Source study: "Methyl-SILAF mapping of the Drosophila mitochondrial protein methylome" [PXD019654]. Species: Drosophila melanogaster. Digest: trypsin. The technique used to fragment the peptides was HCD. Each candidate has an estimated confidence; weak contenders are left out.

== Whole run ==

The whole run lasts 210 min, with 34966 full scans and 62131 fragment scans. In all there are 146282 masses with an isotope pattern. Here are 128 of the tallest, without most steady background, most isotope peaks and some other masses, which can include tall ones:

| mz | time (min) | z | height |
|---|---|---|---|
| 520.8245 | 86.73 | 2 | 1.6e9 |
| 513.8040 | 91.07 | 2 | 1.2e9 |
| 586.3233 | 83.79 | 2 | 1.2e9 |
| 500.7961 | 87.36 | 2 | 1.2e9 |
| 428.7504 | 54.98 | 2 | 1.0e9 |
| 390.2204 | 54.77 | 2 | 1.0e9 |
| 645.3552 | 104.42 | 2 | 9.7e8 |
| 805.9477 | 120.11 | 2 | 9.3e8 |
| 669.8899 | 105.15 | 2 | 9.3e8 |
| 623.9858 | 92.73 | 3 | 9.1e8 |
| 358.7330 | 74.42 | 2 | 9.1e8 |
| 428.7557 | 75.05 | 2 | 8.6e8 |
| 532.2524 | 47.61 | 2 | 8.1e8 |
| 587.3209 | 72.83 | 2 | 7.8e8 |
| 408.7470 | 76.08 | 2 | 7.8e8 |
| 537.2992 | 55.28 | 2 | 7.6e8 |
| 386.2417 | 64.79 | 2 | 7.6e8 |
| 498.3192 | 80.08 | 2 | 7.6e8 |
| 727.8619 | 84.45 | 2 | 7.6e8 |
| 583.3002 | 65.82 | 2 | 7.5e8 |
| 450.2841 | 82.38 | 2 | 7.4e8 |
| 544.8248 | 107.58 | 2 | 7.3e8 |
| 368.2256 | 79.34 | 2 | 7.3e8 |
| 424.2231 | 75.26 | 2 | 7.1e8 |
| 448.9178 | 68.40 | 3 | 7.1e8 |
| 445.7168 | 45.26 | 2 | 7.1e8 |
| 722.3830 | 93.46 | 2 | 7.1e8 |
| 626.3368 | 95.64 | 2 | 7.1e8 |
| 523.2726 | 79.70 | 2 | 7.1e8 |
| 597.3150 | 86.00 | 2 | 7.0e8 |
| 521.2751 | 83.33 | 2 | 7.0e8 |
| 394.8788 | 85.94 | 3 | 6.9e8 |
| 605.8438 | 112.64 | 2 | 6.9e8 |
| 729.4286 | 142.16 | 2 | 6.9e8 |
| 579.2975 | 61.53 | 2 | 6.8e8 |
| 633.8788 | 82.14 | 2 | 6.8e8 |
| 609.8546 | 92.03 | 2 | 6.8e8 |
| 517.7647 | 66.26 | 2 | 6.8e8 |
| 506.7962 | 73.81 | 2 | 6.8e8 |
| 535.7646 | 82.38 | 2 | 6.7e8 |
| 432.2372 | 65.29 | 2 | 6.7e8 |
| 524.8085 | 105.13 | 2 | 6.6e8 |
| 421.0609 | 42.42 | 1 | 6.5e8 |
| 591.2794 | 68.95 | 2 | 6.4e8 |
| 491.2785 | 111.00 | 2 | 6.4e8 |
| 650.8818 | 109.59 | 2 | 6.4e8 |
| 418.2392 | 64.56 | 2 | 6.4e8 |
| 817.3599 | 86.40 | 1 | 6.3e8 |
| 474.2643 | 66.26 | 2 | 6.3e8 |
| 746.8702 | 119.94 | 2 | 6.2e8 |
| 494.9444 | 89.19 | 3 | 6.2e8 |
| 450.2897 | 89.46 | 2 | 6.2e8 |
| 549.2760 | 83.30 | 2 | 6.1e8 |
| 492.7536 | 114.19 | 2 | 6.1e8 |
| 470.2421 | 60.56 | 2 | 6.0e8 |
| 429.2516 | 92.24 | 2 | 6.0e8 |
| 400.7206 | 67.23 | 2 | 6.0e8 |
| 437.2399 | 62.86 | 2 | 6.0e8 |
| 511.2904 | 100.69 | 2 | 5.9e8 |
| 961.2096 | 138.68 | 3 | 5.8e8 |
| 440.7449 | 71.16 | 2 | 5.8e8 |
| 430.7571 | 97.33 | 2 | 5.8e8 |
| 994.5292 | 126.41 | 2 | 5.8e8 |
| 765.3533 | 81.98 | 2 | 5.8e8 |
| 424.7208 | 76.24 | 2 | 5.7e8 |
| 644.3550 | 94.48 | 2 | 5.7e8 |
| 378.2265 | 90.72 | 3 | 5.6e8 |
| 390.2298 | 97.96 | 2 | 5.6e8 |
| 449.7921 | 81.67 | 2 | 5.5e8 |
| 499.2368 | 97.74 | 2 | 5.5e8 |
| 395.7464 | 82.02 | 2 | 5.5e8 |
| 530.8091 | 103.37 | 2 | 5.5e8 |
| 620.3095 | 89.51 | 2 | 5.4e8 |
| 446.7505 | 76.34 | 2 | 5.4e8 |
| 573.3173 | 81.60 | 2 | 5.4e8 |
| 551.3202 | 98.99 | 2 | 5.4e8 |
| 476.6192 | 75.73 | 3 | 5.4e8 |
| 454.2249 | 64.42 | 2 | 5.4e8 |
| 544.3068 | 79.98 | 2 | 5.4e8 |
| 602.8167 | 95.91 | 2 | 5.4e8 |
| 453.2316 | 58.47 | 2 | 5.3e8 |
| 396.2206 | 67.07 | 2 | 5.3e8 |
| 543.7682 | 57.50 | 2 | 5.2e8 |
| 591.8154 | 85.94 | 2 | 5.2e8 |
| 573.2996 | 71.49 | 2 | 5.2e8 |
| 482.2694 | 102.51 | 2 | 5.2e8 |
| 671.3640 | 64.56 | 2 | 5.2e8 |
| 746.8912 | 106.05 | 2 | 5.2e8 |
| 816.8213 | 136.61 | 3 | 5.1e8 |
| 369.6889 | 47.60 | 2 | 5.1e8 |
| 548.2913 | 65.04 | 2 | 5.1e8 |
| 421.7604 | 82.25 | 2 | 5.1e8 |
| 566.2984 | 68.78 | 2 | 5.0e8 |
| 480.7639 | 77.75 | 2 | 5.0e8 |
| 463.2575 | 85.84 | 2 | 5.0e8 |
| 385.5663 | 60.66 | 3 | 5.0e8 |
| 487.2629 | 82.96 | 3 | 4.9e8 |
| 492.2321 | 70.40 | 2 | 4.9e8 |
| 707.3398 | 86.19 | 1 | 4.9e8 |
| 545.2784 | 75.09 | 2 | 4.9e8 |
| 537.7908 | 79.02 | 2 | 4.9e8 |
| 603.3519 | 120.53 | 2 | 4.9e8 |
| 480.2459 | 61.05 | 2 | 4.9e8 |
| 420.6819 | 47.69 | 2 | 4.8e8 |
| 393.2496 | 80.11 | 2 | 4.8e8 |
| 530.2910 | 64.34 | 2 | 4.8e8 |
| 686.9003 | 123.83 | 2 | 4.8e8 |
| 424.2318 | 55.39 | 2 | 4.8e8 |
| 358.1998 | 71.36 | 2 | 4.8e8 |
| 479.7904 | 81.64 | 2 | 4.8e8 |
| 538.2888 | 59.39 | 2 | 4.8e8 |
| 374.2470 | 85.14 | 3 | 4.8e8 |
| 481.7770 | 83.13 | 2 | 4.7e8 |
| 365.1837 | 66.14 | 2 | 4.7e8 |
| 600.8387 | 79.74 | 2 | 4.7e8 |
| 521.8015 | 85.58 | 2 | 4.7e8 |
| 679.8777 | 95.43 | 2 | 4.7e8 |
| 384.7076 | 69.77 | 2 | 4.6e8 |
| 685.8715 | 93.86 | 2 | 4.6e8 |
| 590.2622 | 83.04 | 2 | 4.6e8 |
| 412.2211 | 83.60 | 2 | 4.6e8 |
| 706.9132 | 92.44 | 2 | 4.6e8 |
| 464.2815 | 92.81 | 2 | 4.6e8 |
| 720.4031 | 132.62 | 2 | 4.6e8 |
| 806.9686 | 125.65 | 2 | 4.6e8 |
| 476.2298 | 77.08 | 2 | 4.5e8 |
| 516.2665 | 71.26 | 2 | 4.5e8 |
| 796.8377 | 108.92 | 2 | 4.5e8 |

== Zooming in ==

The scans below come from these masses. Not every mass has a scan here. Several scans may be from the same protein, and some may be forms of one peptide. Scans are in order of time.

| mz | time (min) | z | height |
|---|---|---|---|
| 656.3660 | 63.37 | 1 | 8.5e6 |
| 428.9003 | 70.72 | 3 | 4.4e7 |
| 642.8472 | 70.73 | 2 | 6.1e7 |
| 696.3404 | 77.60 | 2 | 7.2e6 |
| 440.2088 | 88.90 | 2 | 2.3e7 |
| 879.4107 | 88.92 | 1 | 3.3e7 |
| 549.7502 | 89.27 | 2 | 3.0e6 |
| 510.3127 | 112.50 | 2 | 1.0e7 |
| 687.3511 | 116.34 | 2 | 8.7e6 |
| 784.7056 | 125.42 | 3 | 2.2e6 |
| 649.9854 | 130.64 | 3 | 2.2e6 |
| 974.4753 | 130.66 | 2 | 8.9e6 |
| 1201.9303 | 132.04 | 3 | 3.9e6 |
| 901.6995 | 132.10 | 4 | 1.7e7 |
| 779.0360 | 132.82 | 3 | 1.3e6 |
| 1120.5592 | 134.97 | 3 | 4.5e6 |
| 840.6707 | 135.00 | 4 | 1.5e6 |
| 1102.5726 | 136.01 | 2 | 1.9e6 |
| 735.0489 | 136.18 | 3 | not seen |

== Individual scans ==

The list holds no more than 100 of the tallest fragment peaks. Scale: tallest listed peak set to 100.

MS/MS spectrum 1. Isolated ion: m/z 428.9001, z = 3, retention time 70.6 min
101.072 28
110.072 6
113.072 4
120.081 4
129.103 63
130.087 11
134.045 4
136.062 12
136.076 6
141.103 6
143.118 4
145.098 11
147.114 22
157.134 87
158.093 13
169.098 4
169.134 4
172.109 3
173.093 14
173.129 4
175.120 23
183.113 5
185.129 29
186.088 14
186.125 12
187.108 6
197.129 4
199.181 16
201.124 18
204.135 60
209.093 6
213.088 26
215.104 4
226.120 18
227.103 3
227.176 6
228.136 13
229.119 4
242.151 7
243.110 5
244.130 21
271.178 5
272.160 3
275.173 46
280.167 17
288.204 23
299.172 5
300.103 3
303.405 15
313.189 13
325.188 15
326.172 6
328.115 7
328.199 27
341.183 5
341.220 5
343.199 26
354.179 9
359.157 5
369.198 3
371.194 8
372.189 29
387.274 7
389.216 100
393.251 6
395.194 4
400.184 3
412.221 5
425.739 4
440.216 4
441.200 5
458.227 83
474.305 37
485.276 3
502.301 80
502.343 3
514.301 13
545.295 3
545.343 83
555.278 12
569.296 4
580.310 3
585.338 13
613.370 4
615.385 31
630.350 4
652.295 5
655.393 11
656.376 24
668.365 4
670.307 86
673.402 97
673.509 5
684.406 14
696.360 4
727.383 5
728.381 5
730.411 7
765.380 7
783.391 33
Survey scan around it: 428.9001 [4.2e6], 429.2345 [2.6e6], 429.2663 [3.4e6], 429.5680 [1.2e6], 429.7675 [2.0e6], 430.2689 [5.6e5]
Ions assigned:
147.114: y1
204.135: y2
275.173: y3
389.216: y4
502.301: y5
615.385: y6
730.411: y7
585.338: y11++
244.130: b2
343.199: b3
458.227: b4
555.278: b5
670.307: b6
783.391: b7
129.103: y1-H2O
130.087: y1-NH3
186.125: y2-H2O
187.108: y2-NH3
372.189: y4-NH3
485.276: y5-NH3
226.120: b2-H2O
227.103: b2-NH3
325.188: b3-H2O
326.172: b3-NH3
440.216: b4-H2O
441.200: b4-NH3
652.295: b6-H2O
765.380: b7-H2O
158.093: int NA-CO
186.088: int NA
199.181: int LI-CO
201.124: int DL-CO
213.088: int DP
215.104: int VD
227.176: int LI
228.136: int IN
229.119: int DL
243.110: int NAG
299.172: int INA
328.115: int DPD
341.220: int LIN
Ranking:
* DKVDPDLINAGK	very strong, 99%
Protein: Succinyl-CoA:3-ketoacid-coenzyme A transferase, mitochondrial (Scot, Q9W058)

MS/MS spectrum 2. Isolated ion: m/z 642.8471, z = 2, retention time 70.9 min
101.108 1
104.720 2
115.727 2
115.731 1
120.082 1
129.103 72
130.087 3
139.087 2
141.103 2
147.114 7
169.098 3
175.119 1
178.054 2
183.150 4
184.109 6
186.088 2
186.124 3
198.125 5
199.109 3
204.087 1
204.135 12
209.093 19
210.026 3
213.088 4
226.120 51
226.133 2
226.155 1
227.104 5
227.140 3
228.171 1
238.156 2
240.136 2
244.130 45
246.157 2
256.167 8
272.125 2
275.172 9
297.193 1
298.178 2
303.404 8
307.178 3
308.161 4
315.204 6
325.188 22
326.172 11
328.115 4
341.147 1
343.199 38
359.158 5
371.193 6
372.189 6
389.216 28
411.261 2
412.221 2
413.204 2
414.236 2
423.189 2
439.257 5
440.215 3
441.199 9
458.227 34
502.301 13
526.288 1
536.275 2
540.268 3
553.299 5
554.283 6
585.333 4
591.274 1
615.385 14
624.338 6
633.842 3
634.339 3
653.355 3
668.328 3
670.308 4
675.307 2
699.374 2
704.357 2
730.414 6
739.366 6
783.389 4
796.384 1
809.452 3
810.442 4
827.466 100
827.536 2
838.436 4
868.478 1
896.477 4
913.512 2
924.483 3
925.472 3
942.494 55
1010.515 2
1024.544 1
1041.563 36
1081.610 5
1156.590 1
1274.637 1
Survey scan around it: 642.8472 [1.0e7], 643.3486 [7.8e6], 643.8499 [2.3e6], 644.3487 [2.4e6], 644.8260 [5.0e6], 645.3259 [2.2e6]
The same neutral mass as scan 1, in a different charge state and at about the same time. Shared peaks include scan 1's y1, y2, y3, y4, y5, y6, y7 and y11++.
Ions assigned:
147.114: y1
204.135: y2
275.172: y3
389.216: y4
502.301: y5
615.385: y6
730.414: y7
827.466: y8
414.236: y8++
942.494: y9
1041.563: y10
585.333: y11++
244.130: b2
343.199: b3
458.227: b4
670.308: b6
783.389: b7
896.477: b8
1010.515: b9
129.103: y1-H2O
130.087: y1-NH3
186.124: y2-H2O
372.189: y4-NH3
809.452: y8-H2O
810.442: y8-NH3
924.483: y9-H2O
925.472: y9-NH3
1024.544: y10-NH3
226.120: b2-H2O
227.104: b2-NH3
325.188: b3-H2O
326.172: b3-NH3
440.215: b4-H2O
441.199: b4-NH3
315.204: a3
868.478: a8
633.842: precursor-H2O++
634.339: precursor-NH3++
186.088: int NA
213.088: int DP
228.171: int KV
328.115: int DPD
439.257: int PDLI
553.299: int PDLIN
624.338: int PDLINA
101.108: imm K
Ranking:
* DKVDPDLINAGK	very strong, 99%
Protein: Succinyl-CoA:3-ketoacid-coenzyme A transferase, mitochondrial (Scot, Q9W058)

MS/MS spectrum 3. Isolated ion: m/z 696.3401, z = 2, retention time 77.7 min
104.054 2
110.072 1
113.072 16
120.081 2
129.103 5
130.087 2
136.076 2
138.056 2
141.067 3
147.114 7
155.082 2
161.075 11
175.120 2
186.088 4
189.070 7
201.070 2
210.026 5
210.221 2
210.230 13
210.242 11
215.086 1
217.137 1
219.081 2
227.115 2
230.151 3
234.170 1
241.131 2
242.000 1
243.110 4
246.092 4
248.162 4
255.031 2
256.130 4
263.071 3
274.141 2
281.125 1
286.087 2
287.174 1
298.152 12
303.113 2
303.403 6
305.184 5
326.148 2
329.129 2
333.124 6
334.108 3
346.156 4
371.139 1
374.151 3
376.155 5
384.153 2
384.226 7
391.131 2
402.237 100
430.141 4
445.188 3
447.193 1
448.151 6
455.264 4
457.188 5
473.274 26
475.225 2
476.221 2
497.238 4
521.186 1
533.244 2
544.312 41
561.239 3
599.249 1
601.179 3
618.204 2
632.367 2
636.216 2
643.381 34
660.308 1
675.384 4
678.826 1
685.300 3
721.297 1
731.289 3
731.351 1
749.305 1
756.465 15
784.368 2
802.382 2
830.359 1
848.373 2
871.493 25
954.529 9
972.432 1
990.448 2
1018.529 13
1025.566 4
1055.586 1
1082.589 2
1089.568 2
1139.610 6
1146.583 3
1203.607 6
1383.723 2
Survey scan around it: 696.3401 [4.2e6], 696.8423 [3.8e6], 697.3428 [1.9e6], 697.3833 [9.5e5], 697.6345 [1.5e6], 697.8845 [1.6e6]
Ions assigned:
147.114: y1
248.162: y2
305.184: y3
402.237: y4
473.274: y5
544.312: y6
643.381: y7
756.465: y8
871.493: y9
1018.529: y10
1089.568: y11
1146.583: y12
1203.607: y13
189.070: b2
246.092: b3
303.113: b4
374.151: b5
521.186: b6
636.216: b7
749.305: b8
848.373: b9
990.448: b11
129.103: y1-H2O
130.087: y1-NH3
230.151: y2-H2O
287.174: y3-H2O
384.226: y4-H2O
455.264: y5-H2O
954.529: y10-CH4SO
1025.566: y11-CH4SO
1082.589: y12-CH4SO
1139.610: y13-CH4SO
457.188: b6-CH4SO
618.204: b7-H2O
685.300: b8-CH4SO
731.289: b8-H2O
784.368: b9-CH4SO
830.359: b9-H2O
972.432: b11-H2O
161.075: a2
346.156: a5
155.082: int PG
186.088: int GGA
219.081: int AM[Oxidation]
256.130: int PGT
263.071: int M[Oxidation]D
333.124: int GGAM[Oxidation]
334.108: int AM[Oxidation]D
376.155: int M[Oxidation]DL
391.131: int GAM[Oxidation]D
447.193: int AM[Oxidation]DL
475.225: int M[Oxidation]DLV
104.054: imm M
Ranking:
* GMGGAM[Oxidation]DLVAAPGTK	very strong, 99%
Protein: Succinyl-CoA:3-ketoacid-coenzyme A transferase, mitochondrial (Scot, Q9W058)

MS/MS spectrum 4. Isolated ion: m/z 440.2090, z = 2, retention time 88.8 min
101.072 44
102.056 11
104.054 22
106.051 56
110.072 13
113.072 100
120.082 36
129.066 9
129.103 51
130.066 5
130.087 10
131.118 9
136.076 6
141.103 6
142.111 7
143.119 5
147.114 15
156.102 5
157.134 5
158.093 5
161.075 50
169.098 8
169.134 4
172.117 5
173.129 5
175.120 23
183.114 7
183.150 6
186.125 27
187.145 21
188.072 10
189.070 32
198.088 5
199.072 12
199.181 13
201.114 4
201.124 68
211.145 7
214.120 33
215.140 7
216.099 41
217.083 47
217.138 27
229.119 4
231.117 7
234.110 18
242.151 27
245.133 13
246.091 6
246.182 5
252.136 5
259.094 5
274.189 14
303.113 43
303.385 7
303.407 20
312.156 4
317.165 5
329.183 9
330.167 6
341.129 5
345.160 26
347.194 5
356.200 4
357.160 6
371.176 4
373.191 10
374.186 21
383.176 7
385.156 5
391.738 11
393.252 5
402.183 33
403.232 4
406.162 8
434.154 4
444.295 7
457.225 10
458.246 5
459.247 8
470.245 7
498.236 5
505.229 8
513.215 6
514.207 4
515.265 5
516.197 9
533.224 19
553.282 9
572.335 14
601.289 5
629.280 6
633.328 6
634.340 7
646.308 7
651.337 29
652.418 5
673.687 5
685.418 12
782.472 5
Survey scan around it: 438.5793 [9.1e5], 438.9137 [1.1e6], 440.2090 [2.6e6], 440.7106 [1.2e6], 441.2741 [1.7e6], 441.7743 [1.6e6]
Ions assigned:
106.051: y1
234.110: y2
347.194: y3
189.070: b2
303.113: b3
402.183: b4
533.224: b5
646.308: b6
216.099: y2-H2O
217.083: y2-NH3
329.183: y3-H2O
330.167: y3-NH3
385.156: b4-NH3
516.197: b5-NH3
629.280: b6-NH3
161.075: a2
374.186: a4
505.229: a5
345.160: int MNV
373.191: int MLQ
458.246: int NVML
101.072: imm Q
104.054: imm M
Ranking:
* GMNVMLQS	very strong, 99%
Protein: Succinyl-CoA:3-ketoacid-coenzyme A transferase, mitochondrial (Scot, Q9W058)

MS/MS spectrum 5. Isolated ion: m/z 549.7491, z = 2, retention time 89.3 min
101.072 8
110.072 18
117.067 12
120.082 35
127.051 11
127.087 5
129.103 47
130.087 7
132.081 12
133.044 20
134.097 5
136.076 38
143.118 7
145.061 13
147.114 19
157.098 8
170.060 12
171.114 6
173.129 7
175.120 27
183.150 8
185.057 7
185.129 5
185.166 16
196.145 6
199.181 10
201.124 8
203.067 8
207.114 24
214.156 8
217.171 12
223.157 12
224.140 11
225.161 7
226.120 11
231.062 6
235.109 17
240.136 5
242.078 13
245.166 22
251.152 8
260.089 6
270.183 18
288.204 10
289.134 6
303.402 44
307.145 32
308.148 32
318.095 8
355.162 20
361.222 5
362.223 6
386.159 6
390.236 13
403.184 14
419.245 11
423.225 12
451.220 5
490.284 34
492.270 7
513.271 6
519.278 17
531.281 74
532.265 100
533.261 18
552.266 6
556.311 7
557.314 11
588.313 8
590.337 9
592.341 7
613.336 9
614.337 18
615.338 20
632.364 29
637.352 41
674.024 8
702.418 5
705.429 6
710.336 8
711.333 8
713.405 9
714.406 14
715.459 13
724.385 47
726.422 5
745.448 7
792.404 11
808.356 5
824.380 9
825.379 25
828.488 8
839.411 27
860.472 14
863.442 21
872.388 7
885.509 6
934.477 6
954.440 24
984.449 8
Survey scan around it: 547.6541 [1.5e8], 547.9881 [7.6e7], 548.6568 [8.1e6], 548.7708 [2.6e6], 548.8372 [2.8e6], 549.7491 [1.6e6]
Ions assigned:
175.120: y1
288.204: y2
419.245: y3
490.284: y4
637.352: y5
724.385: y6
839.411: y7
954.440: y8
145.061: b2
260.089: b3
127.051: b2-H2O
242.078: b3-H2O
117.067: a2
318.095: int SDD
120.082: imm F
Ranking:
* GSDDSFAMIR	very strong, 99%
Protein: Succinyl-CoA:3-ketoacid-coenzyme A transferase, mitochondrial (Scot, Q9W058)

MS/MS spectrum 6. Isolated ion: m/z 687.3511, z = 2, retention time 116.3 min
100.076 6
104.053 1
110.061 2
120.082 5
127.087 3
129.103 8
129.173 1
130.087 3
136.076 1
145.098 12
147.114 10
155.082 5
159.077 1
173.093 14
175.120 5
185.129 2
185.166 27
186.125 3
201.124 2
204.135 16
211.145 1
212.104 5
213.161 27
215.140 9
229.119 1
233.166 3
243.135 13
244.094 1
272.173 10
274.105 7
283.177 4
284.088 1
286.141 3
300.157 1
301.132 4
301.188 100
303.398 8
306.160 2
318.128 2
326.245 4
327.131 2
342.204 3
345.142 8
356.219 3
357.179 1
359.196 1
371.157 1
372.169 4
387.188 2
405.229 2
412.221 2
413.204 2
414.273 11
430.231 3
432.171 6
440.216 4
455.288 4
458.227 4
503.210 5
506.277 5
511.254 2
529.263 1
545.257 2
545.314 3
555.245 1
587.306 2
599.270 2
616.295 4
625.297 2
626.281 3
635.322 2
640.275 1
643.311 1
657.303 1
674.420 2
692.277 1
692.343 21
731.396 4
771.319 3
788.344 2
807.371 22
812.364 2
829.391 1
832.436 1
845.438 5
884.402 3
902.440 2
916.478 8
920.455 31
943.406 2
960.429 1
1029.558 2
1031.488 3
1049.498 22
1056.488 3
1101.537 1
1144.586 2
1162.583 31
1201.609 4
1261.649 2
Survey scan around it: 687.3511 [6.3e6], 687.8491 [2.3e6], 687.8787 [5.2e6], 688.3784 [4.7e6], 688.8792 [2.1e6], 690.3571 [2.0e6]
Ions assigned:
147.114: y1
204.135: y2
301.188: y3
414.273: y4
545.314: y5
731.396: y6
845.438: y7
916.478: y8
1029.558: y9
1144.586: y10
1201.609: y11
173.093: b2
345.142: b4
458.227: b5
529.263: b6
643.311: b7
829.391: b8
960.429: b9
129.103: y1-H2O
130.087: y1-NH3
186.125: y2-H2O
283.177: y3-H2O
155.082: b2-H2O
212.104: b3-H2O
327.131: b4-H2O
440.216: b5-H2O
511.254: b6-H2O
625.297: b7-H2O
626.281: b7-NH3
812.364: b8-NH3
943.406: b9-NH3
1056.488: b10-NH3
145.098: a2
430.231: a5
274.105: int TGD
286.141: int GDL
300.157: int DLA
357.179: int GDLA
372.169: int ANW
387.188: int TGDL
432.171: int NWM
503.210: int ANWM
545.257: int NWMI
104.053: imm M
Ranking:
* ATGDLANWMIPGK	very strong, 99%
Protein: Succinyl-CoA:3-ketoacid-coenzyme A transferase, mitochondrial (Scot, Q9W058)

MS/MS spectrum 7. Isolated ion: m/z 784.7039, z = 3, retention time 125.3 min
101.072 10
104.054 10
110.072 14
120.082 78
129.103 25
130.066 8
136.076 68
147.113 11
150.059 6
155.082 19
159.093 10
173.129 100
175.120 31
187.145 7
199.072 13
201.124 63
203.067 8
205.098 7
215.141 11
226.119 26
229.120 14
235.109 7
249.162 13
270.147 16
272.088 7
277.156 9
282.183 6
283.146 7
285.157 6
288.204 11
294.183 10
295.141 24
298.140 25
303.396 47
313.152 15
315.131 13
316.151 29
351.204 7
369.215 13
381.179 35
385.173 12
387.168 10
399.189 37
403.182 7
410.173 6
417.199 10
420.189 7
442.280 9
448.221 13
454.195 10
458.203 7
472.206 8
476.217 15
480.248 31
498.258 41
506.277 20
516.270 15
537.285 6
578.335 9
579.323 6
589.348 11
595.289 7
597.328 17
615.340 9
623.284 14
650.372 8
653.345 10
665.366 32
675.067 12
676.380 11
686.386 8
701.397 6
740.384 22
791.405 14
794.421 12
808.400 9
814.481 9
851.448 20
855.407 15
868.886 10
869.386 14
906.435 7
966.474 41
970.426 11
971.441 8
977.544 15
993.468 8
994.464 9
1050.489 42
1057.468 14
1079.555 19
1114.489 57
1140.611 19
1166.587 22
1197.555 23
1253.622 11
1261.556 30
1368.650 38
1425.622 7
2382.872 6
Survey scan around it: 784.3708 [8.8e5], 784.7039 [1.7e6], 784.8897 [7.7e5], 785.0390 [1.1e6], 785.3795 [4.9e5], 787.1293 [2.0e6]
Ions assigned:
175.120: y1
288.204: y2
506.277: y4
653.345: y5
740.384: y6
855.407: y7
970.426: y8
1057.468: y9
1114.489: y10
1261.556: y11
868.886: y16++
316.151: b3
417.199: b4
516.270: b5
615.340: b6
442.280: y4-CH4SO
589.348: y5-CH4SO
676.380: y6-CH4SO
791.405: y7-CH4SO
906.435: y8-CH4SO
993.468: y9-CH4SO
1050.489: y10-CH4SO
1197.555: y11-CH4SO
199.072: b2-H2O
298.140: b3-H2O
399.189: b4-H2O
498.258: b5-H2O
597.328: b6-H2O
226.119: int PGA
313.152: int PGAS
476.217: int PGASY
623.284: int PGASYF
104.054: imm M
120.082: imm F
136.076: imm Y
869.386: y16++ 13C
994.464: y9-CH4SO 13C
Ranking:
* ESVTVVPGASYFGSDDSFAM[Oxidation]IR selected as M+1	very strong, 99%
Protein: Succinyl-CoA:3-ketoacid-coenzyme A transferase, mitochondrial (Scot, Q9W058)

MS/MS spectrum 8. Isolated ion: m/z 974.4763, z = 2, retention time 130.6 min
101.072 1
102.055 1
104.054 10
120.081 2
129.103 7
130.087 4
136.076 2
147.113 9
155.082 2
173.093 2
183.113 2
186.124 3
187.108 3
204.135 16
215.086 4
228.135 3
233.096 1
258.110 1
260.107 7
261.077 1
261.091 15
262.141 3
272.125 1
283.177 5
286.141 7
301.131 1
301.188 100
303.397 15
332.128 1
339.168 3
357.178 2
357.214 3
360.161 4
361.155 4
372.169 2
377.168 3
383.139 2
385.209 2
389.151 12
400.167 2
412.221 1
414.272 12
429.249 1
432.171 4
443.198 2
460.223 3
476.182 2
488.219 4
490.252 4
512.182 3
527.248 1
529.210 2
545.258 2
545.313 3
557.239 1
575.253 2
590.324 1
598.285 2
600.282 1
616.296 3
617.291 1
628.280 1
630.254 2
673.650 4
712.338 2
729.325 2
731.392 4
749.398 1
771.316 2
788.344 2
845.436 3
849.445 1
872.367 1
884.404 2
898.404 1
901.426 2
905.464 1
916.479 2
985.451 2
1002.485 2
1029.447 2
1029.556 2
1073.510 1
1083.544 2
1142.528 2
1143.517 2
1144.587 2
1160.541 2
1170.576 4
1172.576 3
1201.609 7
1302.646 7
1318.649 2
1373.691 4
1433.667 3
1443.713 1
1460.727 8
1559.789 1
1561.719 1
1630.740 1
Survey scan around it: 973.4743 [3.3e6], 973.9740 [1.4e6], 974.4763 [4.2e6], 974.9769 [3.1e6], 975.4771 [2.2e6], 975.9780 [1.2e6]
Against scan 6, this peptide measures about 574.25 Da heavier. The peaks in common include scan 6's y4, y5, y6, y7, y8, y9, y10 and y11.
Ions assigned:
147.113: y1
204.135: y2
301.188: y3
414.272: y4
545.313: y5
731.392: y6
845.436: y7
916.479: y8
1029.556: y9
1144.587: y10
1201.609: y11
1302.646: y12
1373.691: y13
1460.727: y14
1559.789: y15
260.107: b3
389.151: b4
488.219: b5
575.253: b6
129.103: y1-H2O
130.087: y1-NH3
186.124: y2-H2O
187.108: y2-NH3
283.177: y3-H2O
557.239: b6-H2O
628.280: b7-H2O
729.325: b8-H2O
1630.740: b16-NH3
101.072: a2
361.155: a4
460.223: a5
155.082: int PG
173.093: int AT
233.096: int ME-CO
261.091: int ME
286.141: int GDL
301.131: int NW
332.128: int AME
357.178: int GDLA
360.161: int MEV
372.169: int ANW
432.171: int NWM
545.258: int NWMI
102.055: imm E
104.054: imm M
Ranking:
* GAMEVSATGDLANWMIPGK	very strong, 99%
Protein: Succinyl-CoA:3-ketoacid-coenzyme A transferase, mitochondrial (Scot, Q9W058)

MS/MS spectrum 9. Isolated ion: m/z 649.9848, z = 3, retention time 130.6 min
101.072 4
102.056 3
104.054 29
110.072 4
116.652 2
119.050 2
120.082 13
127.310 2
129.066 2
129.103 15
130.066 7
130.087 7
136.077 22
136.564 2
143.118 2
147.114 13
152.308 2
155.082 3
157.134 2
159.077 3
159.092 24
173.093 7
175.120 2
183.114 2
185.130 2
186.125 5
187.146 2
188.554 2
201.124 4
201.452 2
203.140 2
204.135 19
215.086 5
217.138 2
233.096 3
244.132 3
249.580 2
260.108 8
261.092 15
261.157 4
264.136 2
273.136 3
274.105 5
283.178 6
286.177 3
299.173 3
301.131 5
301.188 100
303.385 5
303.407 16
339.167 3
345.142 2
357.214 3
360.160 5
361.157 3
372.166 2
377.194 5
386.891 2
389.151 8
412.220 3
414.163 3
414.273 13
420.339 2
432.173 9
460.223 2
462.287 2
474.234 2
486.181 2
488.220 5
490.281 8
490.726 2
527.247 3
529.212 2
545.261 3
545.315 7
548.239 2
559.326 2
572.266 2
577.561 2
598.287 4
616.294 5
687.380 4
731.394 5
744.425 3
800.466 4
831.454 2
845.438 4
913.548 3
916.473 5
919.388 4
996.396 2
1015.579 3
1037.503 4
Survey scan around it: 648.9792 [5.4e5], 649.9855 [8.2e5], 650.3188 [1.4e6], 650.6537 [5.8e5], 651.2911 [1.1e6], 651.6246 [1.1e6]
The same neutral mass as scan 8, at another charge and at about the same time. Shared peaks include scan 8's y1, y2, y3, y4, y5, y6, y7 and y8.
Ions assigned:
147.114: y1
204.135: y2
301.188: y3
414.273: y4
545.315: y5
731.394: y6
845.438: y7
916.473: y8
129.066: b2
260.108: b3
389.151: b4
488.220: b5
919.388: b10
129.103: y1-H2O
130.087: y1-NH3
186.125: y2-H2O
283.178: y3-H2O
101.072: a2
361.157: a4
460.223: a5
155.082: int PG
157.134: int LA-CO
159.077: int SA
173.093: int AT
185.130: int LA
233.096: int ME-CO
261.092: int ME
273.136: int NW-CO
274.105: int TGD
299.173: int LAN
301.131: int NW
345.142: int ATGD
360.160: int MEV
372.166: int ANW
432.173: int NWM
102.056: imm E
104.054: imm M
159.092: imm W
Ranking:
* GAMEVSATGDLANWMIPGK	very strong, 99%
Protein: Succinyl-CoA:3-ketoacid-coenzyme A transferase, mitochondrial (Scot, Q9W058)

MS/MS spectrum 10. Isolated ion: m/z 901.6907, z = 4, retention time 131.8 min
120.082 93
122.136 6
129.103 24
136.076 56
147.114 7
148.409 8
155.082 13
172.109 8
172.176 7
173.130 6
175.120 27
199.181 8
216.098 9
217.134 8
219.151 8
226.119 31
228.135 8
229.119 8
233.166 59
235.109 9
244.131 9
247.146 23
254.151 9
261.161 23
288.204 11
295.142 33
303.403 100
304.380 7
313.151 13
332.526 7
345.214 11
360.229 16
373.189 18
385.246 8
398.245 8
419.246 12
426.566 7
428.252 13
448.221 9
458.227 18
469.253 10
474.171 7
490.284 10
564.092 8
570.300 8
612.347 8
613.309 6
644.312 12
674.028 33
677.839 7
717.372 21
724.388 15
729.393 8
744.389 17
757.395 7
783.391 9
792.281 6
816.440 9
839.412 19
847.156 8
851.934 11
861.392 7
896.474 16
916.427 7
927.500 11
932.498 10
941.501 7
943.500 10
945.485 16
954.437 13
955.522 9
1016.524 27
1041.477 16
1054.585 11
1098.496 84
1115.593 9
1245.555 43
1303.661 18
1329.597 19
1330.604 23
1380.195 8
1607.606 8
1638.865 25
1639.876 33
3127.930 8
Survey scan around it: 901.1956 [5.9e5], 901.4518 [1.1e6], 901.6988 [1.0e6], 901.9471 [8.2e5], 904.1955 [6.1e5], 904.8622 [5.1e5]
Ions assigned:
175.120: y1
288.204: y2
419.246: y3
490.284: y4
724.388: y6
839.412: y7
954.437: y8
1041.477: y9
1098.496: y10
1245.555: y11
244.131: b2
458.227: b4
783.391: b7
896.474: b8
941.501: b18++
226.119: b2-H2O
932.498: b18-H2O++
216.098: int GAS
254.151: int VPG
313.151: int PGAS
120.082: imm F
136.076: imm Y
Ranking:
* DKVDPDLIN[Deamidated]AGKESVTVVPGASYFGSDDSFAMIR selected as M+2	strong, 85%
Protein: Succinyl-CoA:3-ketoacid-coenzyme A transferase, mitochondrial (Scot, Q9W058)

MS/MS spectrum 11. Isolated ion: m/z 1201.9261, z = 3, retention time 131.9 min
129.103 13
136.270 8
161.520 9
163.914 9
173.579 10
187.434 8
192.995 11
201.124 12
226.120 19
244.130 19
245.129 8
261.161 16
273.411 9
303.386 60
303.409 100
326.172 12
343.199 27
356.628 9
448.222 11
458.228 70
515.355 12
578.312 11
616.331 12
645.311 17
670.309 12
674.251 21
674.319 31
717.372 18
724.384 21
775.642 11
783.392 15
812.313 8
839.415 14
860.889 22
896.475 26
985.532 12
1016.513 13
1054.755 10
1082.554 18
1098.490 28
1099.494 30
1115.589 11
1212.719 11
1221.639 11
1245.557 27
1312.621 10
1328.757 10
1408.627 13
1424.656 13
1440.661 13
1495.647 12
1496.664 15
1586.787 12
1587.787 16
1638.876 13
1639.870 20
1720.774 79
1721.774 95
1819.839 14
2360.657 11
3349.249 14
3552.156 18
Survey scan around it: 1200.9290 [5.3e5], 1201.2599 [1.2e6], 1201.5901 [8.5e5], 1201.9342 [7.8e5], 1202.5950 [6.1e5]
Ions assigned:
724.384: y6
839.415: y7
1098.490: y10
1245.557: y11
1408.627: y12
1495.647: y13
1720.774: y16
860.889: y16++
1819.839: y17
244.130: b2
343.199: b3
458.228: b4
670.309: b6
783.392: b7
896.475: b8
226.120: b2-H2O
326.172: b3-NH3
1099.494: y10 13C
1721.774: y16 13C
Ranking:
* DKVDPDLIN[Deamidated]AGKESVTVVPGASYFGSDDSFAMIR selected as M+2	moderate, 80%
* DKVDPDLINAGKESVTVVPGASYFGSDDSFAMIR selected as M+3	very weak, 10%
Either deamidation, or the instrument picked a heavier isotope.
Protein: Succinyl-CoA:3-ketoacid-coenzyme A transferase, mitochondrial (Scot, Q9W058)

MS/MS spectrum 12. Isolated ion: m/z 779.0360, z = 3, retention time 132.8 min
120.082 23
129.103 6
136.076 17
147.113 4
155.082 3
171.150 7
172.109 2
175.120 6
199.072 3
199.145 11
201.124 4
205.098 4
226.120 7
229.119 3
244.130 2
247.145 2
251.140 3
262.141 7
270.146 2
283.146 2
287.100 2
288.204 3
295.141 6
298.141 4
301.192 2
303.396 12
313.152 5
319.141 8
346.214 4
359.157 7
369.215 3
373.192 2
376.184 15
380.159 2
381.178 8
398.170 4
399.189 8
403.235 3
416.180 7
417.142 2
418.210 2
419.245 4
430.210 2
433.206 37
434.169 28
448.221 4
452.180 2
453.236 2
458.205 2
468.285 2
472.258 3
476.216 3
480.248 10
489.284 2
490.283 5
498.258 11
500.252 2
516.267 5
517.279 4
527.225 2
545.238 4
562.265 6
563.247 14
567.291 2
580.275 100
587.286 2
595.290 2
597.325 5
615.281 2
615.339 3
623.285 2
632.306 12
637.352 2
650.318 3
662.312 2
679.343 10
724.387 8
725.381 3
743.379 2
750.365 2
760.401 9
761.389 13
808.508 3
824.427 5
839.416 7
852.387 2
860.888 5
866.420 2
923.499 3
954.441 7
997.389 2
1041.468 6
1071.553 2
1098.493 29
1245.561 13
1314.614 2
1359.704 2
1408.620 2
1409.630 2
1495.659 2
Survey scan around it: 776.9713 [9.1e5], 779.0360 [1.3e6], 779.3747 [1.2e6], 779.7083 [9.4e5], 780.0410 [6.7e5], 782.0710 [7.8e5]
Compared with scan 5, this peptide measures about 1236.60 Da heavier. Shared peaks include that scan's y1, y2, y3, y4, y5, y6, y7 and y8.
Ions assigned:
175.120: y1
288.204: y2
419.245: y3
490.283: y4
637.352: y5
724.387: y6
839.416: y7
954.441: y8
1041.468: y9
1098.493: y10
1245.561: y11
623.285: y11++
1408.620: y12
1495.659: y13
860.888: y16++
516.267: b5
615.339: b6
199.072: b2-H2O
298.141: b3-H2O
399.189: b4-H2O
498.258: b5-H2O
597.325: b6-H2O
226.120: int PGA
313.152: int PGAS
398.170: int SYF
476.216: int PGASY
120.082: imm F
136.076: imm Y
1409.630: y12 13C
Ranking:
* ESVTVVPGASYFGSDDSFAMIR	very strong, 99%
Protein: Succinyl-CoA:3-ketoacid-coenzyme A transferase, mitochondrial (Scot, Q9W058)

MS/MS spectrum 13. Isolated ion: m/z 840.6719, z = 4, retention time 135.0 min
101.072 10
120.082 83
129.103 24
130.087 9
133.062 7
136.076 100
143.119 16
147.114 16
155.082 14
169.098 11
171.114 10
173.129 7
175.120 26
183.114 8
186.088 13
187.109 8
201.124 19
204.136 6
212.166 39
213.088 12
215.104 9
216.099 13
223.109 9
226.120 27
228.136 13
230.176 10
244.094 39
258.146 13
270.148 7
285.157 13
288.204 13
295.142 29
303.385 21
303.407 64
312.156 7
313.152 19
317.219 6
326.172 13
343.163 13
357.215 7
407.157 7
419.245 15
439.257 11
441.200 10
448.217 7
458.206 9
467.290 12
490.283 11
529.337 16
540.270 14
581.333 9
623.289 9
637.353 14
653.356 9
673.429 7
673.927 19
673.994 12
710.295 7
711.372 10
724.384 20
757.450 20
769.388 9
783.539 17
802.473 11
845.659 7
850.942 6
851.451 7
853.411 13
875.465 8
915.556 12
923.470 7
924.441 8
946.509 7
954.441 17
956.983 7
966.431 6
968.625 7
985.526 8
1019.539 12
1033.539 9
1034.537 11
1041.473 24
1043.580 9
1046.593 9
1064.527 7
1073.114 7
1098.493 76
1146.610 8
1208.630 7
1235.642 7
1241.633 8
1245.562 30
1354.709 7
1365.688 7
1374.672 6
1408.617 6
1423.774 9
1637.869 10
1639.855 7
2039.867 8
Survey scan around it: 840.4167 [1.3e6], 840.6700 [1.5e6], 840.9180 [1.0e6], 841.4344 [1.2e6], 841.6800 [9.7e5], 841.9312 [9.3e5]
Ions assigned:
175.120: y1
288.204: y2
419.245: y3
490.283: y4
637.353: y5
724.384: y6
954.441: y8
1041.473: y9
1098.493: y10
1245.562: y11
623.289: y11++
1408.617: y12
215.104: b2
312.156: b3
540.270: b5
653.356: b6
1637.869: b16
711.372: b14-H2O++
187.109: a2
216.099: int GAS
226.120: int PGA
313.152: int PGAS
326.172: int PDL
407.157: int FGSD
439.257: int PDLI
441.200: int DPDL
120.082: imm F
136.076: imm Y
Ranking:
* VDPDLINAGKESVTVVPGASYFGSDDSFAMIR selected as M+2	very strong, 98%
Protein: Succinyl-CoA:3-ketoacid-coenzyme A transferase, mitochondrial (Scot, Q9W058)

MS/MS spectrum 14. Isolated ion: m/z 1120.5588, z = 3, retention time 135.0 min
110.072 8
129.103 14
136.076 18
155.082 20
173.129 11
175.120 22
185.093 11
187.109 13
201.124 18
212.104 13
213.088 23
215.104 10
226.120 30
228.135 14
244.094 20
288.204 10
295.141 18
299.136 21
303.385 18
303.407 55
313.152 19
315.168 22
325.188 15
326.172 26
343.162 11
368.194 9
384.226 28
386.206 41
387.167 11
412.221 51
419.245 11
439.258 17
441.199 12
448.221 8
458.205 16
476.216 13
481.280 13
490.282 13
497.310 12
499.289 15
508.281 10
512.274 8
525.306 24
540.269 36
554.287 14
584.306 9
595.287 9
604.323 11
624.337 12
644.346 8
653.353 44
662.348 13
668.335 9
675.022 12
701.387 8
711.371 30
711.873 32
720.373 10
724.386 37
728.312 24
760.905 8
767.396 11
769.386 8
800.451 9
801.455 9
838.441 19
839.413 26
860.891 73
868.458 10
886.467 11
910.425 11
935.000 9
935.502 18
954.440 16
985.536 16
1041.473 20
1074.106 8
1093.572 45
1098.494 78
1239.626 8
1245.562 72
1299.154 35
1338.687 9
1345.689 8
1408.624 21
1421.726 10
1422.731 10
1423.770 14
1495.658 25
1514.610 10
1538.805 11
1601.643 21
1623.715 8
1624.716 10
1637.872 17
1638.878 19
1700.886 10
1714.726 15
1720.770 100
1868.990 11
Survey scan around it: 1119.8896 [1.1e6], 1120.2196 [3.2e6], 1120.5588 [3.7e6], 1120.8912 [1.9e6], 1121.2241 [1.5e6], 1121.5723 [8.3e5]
Ions assigned:
175.120: y1
288.204: y2
419.245: y3
490.282: y4
724.386: y6
839.413: y7
954.440: y8
1041.473: y9
1098.494: y10
1245.562: y11
1408.624: y12
1495.658: y13
1623.715: y15
1720.770: y16
860.891: y16++
910.425: y17++
215.104: b2
540.269: b5
653.353: b6
767.396: b7
838.441: b8
512.274: b10++
1239.626: b12
1338.687: b13
720.373: b14++
1538.805: b15
1637.872: b16
1421.726: b14-H2O
711.371: b14-H2O++
760.905: b15-H2O++
187.109: a2
155.082: int PG
173.129: int VT-CO
185.093: int DP-CO
201.124: int VT
213.088: int DP
226.120: int PGA
228.135: int IN
313.152: int PGAS
315.168: int GKE
325.188: int VPGA
326.172: int PDL
386.206: int AGKE
439.258: int PDLI
441.199: int DPDL
476.216: int PGASY
624.337: int PDLINA
136.076: imm Y
711.873: b14-H2O++ 13C
1422.731: b14-H2O 13C
1624.716: y15 13C
1638.878: b16 13C
Ranking:
* VDPDLINAGKESVTVVPGASYFGSDDSFAMIR selected as M+2	very strong, 99%
Protein: Succinyl-CoA:3-ketoacid-coenzyme A transferase, mitochondrial (Scot, Q9W058)

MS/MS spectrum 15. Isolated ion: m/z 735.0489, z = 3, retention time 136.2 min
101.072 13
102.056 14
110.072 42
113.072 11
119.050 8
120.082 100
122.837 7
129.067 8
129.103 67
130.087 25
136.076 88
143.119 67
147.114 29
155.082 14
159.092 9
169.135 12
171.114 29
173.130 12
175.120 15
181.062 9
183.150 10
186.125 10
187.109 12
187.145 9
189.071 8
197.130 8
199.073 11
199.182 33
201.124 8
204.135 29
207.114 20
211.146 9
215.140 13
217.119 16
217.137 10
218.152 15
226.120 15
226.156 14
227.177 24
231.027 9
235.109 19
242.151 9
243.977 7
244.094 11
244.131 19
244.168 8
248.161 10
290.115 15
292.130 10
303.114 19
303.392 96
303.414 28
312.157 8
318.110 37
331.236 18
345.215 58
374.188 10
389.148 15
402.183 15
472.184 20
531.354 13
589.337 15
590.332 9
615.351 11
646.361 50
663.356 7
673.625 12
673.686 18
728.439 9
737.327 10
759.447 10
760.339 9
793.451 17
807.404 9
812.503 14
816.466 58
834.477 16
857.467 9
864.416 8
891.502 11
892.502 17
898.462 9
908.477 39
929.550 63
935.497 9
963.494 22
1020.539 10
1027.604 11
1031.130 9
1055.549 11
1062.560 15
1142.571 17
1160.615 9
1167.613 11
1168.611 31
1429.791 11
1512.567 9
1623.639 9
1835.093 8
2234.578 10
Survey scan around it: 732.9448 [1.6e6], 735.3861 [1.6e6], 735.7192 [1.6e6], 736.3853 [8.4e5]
Against scan 4, the neutral mass is about 1323.72 Da heavier. The peaks in common include scan 4's b2, b3 and b4.
Ions assigned:
147.114: y1
248.161: y2
345.215: y3
589.337: y5
646.361: y6
759.447: y7
816.466: y8
929.550: y9
189.071: b2
303.114: b3
402.183: b4
129.103: y1-H2O
130.087: y1-NH3
663.356: y13-NH3++
374.188: a4
101.072: imm Q
102.056: imm E
120.082: imm F
Ranking:
* GMNVMLQSENGILGLGPFPTK	very strong, 99%
Protein: Succinyl-CoA:3-ketoacid-coenzyme A transferase, mitochondrial (Scot, Q9W058)

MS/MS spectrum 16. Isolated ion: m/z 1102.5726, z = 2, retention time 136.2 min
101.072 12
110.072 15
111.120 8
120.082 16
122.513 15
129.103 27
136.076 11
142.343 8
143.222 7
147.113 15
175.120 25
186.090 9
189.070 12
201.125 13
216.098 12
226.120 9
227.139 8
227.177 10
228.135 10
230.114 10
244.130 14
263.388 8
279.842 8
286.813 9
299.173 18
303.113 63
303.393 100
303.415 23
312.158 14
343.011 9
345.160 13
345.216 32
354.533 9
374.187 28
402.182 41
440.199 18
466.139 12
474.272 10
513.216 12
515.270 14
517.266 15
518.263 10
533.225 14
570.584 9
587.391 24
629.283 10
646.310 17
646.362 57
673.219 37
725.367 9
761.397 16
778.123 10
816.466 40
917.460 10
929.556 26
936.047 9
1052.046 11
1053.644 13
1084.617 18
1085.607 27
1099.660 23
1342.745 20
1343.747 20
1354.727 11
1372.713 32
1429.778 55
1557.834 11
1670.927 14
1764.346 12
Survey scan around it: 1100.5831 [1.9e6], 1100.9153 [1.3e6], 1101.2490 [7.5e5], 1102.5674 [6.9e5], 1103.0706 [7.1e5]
Ions assigned:
147.113: y1
345.216: y3
646.362: y6
816.466: y8
929.556: y9
1099.660: y11
1342.745: y13
1429.778: y14
1557.834: y15
1670.927: y16
189.070: b2
303.113: b3
402.182: b4
533.225: b5
646.310: b6
129.103: y1-H2O
474.272: y4-H2O
629.283: b6-NH3
374.187: a4
228.135: int GLG
345.160: int MNV
101.072: imm Q
120.082: imm F
1343.747: y13 13C
Ranking:
* GMNVMLQSENGILGLGPFPTK selected as M+1	very strong, 99%
Protein: Succinyl-CoA:3-ketoacid-coenzyme A transferase, mitochondrial (Scot, Q9W058)

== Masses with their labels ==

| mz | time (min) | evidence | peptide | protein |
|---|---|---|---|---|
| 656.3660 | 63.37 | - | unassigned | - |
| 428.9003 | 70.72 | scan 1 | DKVDPDLINAGK | Scot |
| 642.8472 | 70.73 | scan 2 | DKVDPDLINAGK | Scot |
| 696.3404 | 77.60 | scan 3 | GMGGAM[Oxidation]DLVAAPGTK | Scot |
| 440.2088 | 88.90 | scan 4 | GMNVMLQS | Scot |
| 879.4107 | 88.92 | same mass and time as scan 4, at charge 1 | GMNVMLQS | Scot |
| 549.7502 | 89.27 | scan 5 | GSDDSFAMIR | Scot |
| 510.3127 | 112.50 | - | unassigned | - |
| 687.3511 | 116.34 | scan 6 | ATGDLANWMIPGK | Scot |
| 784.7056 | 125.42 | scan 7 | ESVTVVPGASYFGSDDSFAM[Oxidation]IR selected as M+1 | Scot |
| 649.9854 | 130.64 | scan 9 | GAMEVSATGDLANWMIPGK | Scot |
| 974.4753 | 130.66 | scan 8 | GAMEVSATGDLANWMIPGK | Scot |
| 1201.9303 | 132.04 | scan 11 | DKVDPDLIN[Deamidated]AGKESVTVVPGASYFGSDDSFAMIR selected as M+2 (uncertain) | Scot |
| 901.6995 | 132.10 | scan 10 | DKVDPDLIN[Deamidated]AGKESVTVVPGASYFGSDDSFAMIR selected as M+2 | Scot |
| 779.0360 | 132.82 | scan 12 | ESVTVVPGASYFGSDDSFAMIR | Scot |
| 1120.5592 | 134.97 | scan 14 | VDPDLINAGKESVTVVPGASYFGSDDSFAMIR selected as M+2 | Scot |
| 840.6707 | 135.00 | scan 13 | VDPDLINAGKESVTVVPGASYFGSDDSFAMIR selected as M+2 | Scot |
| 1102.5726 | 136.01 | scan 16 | GMNVMLQSENGILGLGPFPTK selected as M+1 | Scot |
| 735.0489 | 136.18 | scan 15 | GMNVMLQSENGILGLGPFPTK | Scot |

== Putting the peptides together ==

- Scans 1, 2, 3, 4, 5, 6, 7, 8, 9, 10, 11, 12, 13, 14, 15 and 16: 10 peptides of Succinyl-CoA:3-ketoacid-coenzyme A transferase, mitochondrial (Scot, Q9W058). These scans cover residues 332-386, 396-414 and 418-432 of its 516 residues.